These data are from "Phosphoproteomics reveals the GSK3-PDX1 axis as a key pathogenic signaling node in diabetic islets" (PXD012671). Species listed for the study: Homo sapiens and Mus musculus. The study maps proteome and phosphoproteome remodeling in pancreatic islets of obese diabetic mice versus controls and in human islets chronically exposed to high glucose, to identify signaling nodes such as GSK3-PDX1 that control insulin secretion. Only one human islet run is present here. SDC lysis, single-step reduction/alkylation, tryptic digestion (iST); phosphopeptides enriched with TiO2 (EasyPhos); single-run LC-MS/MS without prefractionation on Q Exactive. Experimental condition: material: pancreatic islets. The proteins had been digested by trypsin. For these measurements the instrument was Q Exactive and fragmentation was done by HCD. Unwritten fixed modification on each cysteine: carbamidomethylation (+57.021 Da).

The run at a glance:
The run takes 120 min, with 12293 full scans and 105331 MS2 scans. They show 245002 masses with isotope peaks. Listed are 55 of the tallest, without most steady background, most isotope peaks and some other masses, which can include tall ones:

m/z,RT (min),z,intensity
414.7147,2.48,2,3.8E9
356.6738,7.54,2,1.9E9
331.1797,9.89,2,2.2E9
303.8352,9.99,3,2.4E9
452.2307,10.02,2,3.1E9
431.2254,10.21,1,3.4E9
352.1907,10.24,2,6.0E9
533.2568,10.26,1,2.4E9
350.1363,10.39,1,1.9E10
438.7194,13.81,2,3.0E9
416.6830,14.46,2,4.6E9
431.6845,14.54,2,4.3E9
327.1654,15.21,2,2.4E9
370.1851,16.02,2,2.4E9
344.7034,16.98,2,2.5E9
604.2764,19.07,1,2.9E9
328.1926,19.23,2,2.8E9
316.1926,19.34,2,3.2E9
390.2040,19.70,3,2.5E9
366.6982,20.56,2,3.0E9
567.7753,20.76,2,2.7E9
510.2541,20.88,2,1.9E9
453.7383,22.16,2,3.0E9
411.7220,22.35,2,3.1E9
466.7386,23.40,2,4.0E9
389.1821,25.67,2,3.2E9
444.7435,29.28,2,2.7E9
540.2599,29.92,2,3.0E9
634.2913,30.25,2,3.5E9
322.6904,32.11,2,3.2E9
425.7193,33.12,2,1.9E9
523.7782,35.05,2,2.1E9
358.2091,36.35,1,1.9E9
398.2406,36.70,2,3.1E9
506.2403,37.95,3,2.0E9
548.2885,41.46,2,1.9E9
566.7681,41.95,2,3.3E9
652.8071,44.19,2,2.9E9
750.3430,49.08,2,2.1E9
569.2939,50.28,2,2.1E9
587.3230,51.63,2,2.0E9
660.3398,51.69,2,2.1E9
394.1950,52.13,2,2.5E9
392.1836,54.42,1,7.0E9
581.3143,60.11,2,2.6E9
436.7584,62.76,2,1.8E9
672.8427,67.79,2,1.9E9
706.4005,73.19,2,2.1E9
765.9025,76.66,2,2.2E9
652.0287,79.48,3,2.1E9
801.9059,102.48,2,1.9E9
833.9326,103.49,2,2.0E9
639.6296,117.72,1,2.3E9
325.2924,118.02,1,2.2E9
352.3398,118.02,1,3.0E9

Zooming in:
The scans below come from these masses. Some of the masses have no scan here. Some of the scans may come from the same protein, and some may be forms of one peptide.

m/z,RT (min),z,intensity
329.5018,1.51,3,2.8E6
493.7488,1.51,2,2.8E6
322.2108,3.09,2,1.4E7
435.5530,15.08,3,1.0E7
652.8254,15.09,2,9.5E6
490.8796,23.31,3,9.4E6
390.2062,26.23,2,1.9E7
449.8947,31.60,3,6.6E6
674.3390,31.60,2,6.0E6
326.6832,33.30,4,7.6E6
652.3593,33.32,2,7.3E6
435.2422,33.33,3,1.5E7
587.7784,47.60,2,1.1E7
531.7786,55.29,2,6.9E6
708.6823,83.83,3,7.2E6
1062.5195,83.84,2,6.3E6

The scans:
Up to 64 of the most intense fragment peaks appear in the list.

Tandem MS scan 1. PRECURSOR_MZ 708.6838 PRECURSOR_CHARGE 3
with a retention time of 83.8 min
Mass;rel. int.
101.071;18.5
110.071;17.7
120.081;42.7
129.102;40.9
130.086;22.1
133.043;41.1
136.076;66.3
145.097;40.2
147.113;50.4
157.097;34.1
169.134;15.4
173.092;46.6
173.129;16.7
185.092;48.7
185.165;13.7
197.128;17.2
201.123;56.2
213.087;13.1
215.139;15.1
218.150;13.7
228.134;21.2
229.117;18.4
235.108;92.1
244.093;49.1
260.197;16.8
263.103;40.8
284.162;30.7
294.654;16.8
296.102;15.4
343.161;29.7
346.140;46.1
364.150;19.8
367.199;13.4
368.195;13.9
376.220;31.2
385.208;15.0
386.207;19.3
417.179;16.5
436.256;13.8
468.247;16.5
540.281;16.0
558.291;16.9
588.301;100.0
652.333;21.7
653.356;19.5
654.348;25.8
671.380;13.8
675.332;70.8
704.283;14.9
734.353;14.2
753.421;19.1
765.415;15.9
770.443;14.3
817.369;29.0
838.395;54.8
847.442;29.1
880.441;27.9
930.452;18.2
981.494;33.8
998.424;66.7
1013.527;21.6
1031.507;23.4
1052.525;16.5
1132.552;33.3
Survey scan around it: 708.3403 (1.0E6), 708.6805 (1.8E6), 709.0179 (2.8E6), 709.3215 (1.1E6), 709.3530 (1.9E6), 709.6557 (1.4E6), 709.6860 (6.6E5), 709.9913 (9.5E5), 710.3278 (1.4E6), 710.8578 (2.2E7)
Match: TAIGNTLVQDICYSPDTQK (almost certain, 99%)
Matched peaks: 147.113 is y1, 376.220 is y3, 588.301 is y5, 294.654 is y5^2, 675.332 is y6, 838.395 is y7, 998.424 is y8, 173.092 is b2, 558.291 is b6, 671.380 is b7, 770.443 is b8, 1013.527 is b10, 129.102 is y1-H2O, 130.086 is y1-NH3, 540.281 is b6-H2O, 654.348 is b7-NH3, 753.421 is b8-NH3, 145.097 is a2, 343.161 is int. VQD, 386.207 is int. IGNT, 101.071 is immonium Q, 133.043 is immonium C(cam), 136.076 is immonium Y
Another precursor seems to contribute: SPVTTLLECMHK, 2+, precursor 708.36. Ions: 185.092 is b2, 284.162 is b3, 385.208 is b4, 704.283 is y5, 817.369 is y6, 930.452 is y7, 1031.507 is y8, 1132.552 is y9

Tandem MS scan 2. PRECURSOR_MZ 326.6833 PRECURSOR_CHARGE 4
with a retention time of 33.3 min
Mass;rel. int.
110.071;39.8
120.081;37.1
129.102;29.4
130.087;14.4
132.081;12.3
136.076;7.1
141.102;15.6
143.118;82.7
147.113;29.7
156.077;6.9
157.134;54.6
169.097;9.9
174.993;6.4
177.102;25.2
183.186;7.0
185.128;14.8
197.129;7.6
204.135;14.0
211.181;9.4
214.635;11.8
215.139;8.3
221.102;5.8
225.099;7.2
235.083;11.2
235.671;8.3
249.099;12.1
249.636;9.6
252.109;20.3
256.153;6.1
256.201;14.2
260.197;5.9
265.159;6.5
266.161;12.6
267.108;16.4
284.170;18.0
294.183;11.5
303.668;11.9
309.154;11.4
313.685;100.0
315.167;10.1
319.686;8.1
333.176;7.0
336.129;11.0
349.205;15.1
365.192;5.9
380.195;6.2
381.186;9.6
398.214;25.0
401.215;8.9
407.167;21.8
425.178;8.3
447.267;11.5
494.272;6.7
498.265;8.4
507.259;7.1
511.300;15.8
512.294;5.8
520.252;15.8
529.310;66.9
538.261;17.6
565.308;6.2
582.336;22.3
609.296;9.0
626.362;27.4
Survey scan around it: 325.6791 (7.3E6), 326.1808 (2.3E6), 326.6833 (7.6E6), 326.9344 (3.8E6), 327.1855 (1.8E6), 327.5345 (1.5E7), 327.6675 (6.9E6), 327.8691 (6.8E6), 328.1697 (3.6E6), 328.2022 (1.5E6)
Match: ALEHSALAINHK (almost certain, 99%)
Matched peaks: 147.113 is y1, 284.170 is y2, 398.214 is y3, 511.300 is y4, 256.153 is y4^2, 582.336 is y5, 185.128 is b2, 538.261 is b5, 609.296 is b6, 129.102 is y1-H2O, 130.087 is y1-NH3, 266.161 is y2-H2O, 381.186 is y3-NH3, 494.272 is y4-NH3, 565.308 is y5-NH3, 520.252 is b5-H2O, 157.134 is a2, 365.192 is int. INH, 380.195 is int. LEH, 425.178 is int. EHSA, 110.071 is immonium H

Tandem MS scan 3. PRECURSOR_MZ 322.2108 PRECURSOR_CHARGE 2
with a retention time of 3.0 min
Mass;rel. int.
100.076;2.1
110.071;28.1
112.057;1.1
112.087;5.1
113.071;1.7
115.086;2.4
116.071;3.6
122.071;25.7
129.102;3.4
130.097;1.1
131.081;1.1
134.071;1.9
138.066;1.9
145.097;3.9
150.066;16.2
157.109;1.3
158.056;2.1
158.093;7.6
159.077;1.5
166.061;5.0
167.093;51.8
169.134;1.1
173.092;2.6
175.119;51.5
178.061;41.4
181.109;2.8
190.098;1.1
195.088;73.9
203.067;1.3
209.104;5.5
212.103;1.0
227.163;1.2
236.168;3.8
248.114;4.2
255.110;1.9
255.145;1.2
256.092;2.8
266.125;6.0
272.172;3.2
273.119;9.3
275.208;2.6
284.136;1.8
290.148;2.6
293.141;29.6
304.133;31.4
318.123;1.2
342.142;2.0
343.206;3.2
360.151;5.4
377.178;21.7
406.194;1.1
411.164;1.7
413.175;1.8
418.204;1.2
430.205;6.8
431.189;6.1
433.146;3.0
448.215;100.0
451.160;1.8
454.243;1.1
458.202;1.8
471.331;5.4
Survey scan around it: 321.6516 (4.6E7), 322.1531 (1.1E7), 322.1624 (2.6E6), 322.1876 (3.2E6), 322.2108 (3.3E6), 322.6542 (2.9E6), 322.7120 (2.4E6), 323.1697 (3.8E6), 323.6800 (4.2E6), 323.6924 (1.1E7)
Match: unknown

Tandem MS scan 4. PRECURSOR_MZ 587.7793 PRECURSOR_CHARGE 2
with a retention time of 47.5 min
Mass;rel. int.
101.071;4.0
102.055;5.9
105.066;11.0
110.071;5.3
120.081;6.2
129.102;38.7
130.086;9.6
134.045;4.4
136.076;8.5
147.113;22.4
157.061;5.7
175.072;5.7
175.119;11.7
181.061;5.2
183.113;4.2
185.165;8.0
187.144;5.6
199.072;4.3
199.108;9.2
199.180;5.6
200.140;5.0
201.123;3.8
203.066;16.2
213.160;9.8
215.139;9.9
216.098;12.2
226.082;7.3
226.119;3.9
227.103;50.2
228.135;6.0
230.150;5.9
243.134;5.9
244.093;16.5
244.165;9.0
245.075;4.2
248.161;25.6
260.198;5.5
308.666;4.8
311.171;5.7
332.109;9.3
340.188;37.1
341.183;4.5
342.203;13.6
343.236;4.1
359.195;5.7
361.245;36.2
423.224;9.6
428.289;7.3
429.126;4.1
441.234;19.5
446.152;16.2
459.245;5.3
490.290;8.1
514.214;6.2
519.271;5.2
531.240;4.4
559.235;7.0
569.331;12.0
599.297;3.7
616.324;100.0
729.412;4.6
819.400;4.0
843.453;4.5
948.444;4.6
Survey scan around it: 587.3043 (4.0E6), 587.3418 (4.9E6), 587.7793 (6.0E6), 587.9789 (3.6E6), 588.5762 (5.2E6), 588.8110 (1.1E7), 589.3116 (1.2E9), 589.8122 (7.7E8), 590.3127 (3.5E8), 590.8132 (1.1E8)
Match: SDENIPGGVMR (almost certain, 99%)
Matched peaks: 175.119 is y1, 519.271 is y5, 616.324 is y6, 308.666 is y6^2, 729.412 is y7, 843.453 is y8, 203.066 is b2, 332.109 is b3, 446.152 is b4, 559.235 is b5, 599.297 is y6-NH3, 429.126 is b4-NH3, 175.072 is a2, 531.240 is a5, 311.171 is int. PGGV, 102.055 is immonium E

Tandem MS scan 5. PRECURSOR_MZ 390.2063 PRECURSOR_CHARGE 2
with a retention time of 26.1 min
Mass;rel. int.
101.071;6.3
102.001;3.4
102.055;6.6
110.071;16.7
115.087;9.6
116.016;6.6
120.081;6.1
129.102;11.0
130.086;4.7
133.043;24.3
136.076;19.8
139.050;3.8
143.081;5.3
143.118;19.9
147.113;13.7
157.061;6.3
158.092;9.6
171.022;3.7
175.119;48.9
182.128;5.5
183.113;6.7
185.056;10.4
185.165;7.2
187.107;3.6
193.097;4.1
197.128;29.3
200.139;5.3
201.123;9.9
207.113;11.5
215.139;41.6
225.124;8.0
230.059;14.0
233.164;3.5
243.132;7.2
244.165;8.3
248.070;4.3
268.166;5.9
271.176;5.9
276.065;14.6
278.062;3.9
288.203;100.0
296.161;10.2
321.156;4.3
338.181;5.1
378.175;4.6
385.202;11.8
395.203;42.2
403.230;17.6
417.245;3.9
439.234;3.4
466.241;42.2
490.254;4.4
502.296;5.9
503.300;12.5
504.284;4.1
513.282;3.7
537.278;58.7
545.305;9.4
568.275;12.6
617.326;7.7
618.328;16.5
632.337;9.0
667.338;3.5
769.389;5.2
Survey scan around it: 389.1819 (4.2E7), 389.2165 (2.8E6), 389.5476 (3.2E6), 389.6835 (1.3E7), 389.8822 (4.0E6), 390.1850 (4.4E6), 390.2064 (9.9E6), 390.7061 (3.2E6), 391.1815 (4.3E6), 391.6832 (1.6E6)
Match: ELAAGYR (almost certain, 99%)
Matched peaks: 175.119 is y1, 338.181 is y2, 395.203 is y3, 466.241 is y4, 537.278 is y5, 243.132 is b2, 158.092 is y1-NH3, 321.156 is y2-NH3, 378.175 is y3-NH3, 225.124 is b2-H2O, 296.161 is b3-H2O, 102.055 is a1, 215.139 is a2, 136.076 is immonium Y

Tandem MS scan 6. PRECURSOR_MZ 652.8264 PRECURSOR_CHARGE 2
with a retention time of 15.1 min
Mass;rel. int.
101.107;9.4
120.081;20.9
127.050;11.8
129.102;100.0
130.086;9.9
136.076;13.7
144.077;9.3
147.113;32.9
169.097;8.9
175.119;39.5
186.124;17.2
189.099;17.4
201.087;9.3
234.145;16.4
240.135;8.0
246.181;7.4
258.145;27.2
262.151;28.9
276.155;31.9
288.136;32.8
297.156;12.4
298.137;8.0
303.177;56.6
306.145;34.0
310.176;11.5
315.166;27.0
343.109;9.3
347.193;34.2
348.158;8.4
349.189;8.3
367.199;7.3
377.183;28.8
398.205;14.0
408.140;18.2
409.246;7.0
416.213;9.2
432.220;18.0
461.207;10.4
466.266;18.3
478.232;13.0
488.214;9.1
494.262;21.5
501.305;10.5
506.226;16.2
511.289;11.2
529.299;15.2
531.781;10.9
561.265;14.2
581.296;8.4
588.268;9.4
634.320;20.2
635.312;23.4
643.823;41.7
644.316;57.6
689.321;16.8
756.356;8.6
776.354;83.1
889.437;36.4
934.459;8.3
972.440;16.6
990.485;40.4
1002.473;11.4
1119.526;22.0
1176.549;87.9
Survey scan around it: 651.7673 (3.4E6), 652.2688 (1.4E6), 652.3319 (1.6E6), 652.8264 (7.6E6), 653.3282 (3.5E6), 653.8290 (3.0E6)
Match: KGETLSQEEQR (almost certain, 99%)
Matched peaks: 175.119 is y1, 303.177 is y2, 432.220 is y3, 561.265 is y4, 689.321 is y5, 776.354 is y6, 889.437 is y7, 990.485 is y8, 1119.526 is y9, 1176.549 is y10, 186.124 is b2, 315.166 is b3, 416.213 is b4, 529.299 is b5, 1002.473 is b9, 169.097 is b2-NH3, 297.156 is b3-H2O, 298.137 is b3-NH3, 398.205 is b4-H2O, 511.289 is b5-H2O, 101.107 is a1, 501.305 is a5, 643.823 is p-H2O^2, 644.316 is p-NH3^2

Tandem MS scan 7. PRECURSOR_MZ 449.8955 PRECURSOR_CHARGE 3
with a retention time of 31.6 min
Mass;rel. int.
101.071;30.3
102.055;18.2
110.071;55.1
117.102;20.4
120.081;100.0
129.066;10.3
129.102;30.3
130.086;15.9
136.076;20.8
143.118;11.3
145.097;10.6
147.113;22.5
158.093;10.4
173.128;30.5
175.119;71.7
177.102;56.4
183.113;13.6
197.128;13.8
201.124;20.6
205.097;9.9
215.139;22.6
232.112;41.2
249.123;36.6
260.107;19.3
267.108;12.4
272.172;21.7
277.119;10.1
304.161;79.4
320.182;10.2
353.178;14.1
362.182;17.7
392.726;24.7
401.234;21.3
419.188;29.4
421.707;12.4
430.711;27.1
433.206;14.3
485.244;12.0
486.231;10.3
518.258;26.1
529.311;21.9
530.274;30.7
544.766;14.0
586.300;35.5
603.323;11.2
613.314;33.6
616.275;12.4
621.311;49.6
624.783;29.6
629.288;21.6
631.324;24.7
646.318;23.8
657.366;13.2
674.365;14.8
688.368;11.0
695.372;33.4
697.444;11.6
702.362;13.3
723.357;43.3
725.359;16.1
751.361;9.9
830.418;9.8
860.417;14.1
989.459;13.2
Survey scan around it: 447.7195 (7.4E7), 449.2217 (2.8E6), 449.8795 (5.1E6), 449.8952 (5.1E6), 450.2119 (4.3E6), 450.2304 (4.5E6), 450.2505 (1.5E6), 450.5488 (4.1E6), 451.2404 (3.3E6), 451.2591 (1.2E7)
Match: RMIETAQVDER (almost certain, 99%)
Matched peaks: 175.119 is y1, 304.161 is y2, 419.188 is y3, 518.258 is y4, 646.318 is y5, 401.234 is b3, 530.274 is b4, 631.324 is b5, 702.362 is b6, 830.418 is b7, 158.093 is y1-NH3, 629.288 is y5-NH3, 613.314 is b5-H2O, 674.365 is a6, 101.071 is immonium Q, 102.055 is immonium E
Another precursor seems to contribute: VCVEHHTFYR, 3+, precursor 449.88. Ions: 260.107 is b2, 586.300 is y4, 723.357 is y5, 860.417 is y6, 989.459 is y7

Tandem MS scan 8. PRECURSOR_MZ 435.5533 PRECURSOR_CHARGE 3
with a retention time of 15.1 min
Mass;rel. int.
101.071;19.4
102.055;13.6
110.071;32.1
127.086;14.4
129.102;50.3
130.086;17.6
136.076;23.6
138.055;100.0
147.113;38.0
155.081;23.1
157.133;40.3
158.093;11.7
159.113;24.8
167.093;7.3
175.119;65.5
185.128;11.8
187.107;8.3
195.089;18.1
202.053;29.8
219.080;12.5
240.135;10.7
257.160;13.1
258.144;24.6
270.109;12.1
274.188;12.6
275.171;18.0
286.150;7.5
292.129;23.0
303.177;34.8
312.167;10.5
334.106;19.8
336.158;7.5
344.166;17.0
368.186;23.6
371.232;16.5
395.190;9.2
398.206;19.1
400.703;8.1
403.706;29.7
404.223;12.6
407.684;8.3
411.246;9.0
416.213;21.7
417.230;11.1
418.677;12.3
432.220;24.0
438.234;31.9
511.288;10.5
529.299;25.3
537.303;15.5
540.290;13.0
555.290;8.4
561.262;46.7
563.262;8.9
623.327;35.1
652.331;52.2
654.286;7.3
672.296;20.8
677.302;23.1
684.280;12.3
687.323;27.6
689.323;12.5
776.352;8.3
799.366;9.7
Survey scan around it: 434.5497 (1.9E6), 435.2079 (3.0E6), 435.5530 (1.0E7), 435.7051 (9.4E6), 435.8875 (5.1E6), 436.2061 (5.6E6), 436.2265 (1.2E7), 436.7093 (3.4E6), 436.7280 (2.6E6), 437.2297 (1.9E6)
Same neutral mass as scan 6, at another charge and at about the same time. Recurring here: scan 6's b4, b5, y1, y2, y3, y4, y5 and y6.
Match: KGETLSQEEQR (almost certain, 99%)
Matched peaks: 175.119 is y1, 303.177 is y2, 432.220 is y3, 561.262 is y4, 689.323 is y5, 776.352 is y6, 416.213 is b4, 529.299 is b5, 158.093 is y1-NH3, 286.150 is y2-NH3, 672.296 is y5-NH3, 336.158 is y5-H2O^2, 398.206 is b4-H2O, 511.288 is b5-H2O, 101.071 is immonium Q, 102.055 is immonium E

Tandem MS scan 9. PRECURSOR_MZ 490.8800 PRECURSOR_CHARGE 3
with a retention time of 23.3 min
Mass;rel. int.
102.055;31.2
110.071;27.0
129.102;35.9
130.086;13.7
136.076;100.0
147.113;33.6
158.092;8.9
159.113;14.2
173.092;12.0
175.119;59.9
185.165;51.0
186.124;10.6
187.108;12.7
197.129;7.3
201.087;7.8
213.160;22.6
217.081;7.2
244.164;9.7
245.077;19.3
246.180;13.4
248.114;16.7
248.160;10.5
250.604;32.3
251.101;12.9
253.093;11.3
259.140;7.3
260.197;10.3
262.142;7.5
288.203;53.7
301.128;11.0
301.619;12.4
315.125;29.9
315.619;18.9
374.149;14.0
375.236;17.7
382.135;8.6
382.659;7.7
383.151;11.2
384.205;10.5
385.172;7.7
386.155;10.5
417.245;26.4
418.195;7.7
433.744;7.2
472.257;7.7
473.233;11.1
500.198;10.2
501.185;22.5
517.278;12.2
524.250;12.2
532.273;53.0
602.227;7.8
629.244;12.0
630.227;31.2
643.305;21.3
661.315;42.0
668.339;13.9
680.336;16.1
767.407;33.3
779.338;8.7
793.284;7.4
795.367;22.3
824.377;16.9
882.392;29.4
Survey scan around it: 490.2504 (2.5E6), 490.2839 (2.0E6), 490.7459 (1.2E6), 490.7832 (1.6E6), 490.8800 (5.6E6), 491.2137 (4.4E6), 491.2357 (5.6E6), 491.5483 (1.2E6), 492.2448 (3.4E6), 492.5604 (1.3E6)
Match: QHHDEYEDEIR (almost certain, 99%)
Matched peaks: 175.119 is y1, 288.203 is y2, 417.245 is y3, 532.273 is y4, 661.315 is y5, 824.377 is y6, 158.092 is y1-NH3, 643.305 is y5-H2O, 248.114 is b2-H2O, 385.172 is b3-H2O, 386.155 is b3-NH3, 500.198 is b4-H2O, 501.185 is b4-NH3, 250.604 is b4-H2O^2, 629.244 is b5-H2O, 630.227 is b5-NH3, 315.125 is b5-H2O^2, 315.619 is b5-NH3^2, 793.284 is b6-NH3, 217.081 is int. DE-CO, 245.077 is int. DE, 253.093 is int. HD, 382.135 is int. HDE, 102.055 is immonium E, 110.071 is immonium H, 136.076 is immonium Y

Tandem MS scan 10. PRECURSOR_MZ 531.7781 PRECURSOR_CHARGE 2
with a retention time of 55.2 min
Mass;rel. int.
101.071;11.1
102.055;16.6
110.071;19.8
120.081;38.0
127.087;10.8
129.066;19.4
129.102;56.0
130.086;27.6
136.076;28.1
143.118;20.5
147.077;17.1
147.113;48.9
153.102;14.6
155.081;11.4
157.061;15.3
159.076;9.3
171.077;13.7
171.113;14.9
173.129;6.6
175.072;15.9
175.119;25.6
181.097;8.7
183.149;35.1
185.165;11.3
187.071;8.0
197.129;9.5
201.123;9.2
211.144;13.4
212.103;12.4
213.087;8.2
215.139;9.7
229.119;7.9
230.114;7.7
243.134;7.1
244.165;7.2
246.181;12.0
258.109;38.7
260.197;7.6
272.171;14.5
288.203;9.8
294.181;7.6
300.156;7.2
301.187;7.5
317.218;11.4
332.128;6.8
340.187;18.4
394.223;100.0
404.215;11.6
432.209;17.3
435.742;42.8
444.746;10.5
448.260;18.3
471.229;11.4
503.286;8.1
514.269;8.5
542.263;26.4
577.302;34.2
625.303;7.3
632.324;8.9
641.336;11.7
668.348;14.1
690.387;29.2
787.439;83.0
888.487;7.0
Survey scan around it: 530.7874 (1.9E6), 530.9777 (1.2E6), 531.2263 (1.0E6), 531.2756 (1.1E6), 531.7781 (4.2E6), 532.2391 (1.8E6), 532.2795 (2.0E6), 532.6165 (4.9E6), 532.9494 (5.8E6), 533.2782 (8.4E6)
Match: SSTPIEMAVK (almost certain, 99%)
Matched peaks: 147.113 is y1, 246.181 is y2, 317.218 is y3, 448.260 is y4, 577.302 is y5, 690.387 is y6, 787.439 is y7, 394.223 is y7^2, 888.487 is y8, 444.746 is y8^2, 175.072 is b2, 129.102 is y1-H2O, 130.086 is y1-NH3, 435.742 is y8-H2O^2, 157.061 is b2-H2O, 258.109 is b3-H2O, 147.077 is a2, 143.118 is int. AV-CO, 171.113 is int. AV, 183.149 is int. PI-CO, 211.144 is int. PI, 215.139 is int. IE-CO, 243.134 is int. IE, 332.128 is int. EMA, 340.187 is int. PIE, 471.229 is int. PIEM, 542.263 is int. PIEMA, 641.336 is int. PIEMAV, 102.055 is immonium E

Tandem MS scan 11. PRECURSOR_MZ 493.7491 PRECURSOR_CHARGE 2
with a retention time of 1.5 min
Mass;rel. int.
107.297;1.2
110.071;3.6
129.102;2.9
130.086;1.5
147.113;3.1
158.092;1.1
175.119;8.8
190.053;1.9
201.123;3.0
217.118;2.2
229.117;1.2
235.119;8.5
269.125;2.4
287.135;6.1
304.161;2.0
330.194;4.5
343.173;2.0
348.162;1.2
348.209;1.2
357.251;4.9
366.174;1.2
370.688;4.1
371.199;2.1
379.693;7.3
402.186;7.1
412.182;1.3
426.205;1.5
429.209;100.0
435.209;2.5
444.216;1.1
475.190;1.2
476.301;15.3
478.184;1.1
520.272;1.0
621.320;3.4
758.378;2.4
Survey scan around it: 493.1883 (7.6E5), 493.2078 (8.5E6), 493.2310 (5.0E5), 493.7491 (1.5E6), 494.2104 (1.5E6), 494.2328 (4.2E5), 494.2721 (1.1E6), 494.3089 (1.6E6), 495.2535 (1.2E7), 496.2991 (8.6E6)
Match: VEHTNTGTK (almost certain, 99%)
Matched peaks: 147.113 is y1, 520.272 is y5, 621.320 is y6, 758.378 is y7, 379.693 is y7^2, 444.216 is y8^2, 229.117 is b2, 366.174 is b3, 129.102 is y1-H2O, 130.086 is y1-NH3, 370.688 is y7-H2O^2, 435.209 is y8-H2O^2, 412.182 is b8-NH3^2, 201.123 is a2, 110.071 is immonium H

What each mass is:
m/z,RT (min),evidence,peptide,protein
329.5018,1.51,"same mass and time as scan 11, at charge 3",VEHTNTGTK,PYGL
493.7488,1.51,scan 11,VEHTNTGTK,PYGL
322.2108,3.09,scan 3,unknown,-
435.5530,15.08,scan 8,KGETLSQEEQR,CHKB
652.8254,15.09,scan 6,KGETLSQEEQR,CHKB
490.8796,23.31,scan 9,QHHDEYEDEIR,CPD
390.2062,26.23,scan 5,ELAAGYR,CPD
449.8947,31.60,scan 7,RMIETAQVDER,RAB21
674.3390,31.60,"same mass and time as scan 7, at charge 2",RMIETAQVDER,RAB21
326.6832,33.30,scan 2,ALEHSALAINHK,CTPS2 (or a close relative)
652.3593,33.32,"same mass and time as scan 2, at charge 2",ALEHSALAINHK,CTPS2 (or a close relative)
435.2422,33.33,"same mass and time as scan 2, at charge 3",ALEHSALAINHK,CTPS2 (or a close relative)
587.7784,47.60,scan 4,SDENIPGGVMR,CPD
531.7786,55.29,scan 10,SSTPIEMAVK,CTPS2
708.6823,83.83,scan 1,TAIGNTLVQDICYSPDTQK,PBLD
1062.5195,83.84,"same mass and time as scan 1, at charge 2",TAIGNTLVQDICYSPDTQK,PBLD

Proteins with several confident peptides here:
- Scans 2 and 10: 2 peptides of CTP synthase 2 (CTPS2, Q9NRF8). These scans cover residues 218-227 and 320-331 of its 586 residues. 1 of the peptides could also come from a close relative.
- Scans 4, 5 and 9: 3 peptides of Carboxypeptidase D (CPD, O75976). These scans cover residues 155-161, 1144-1154 and 1339-1349 of its 1380 residues.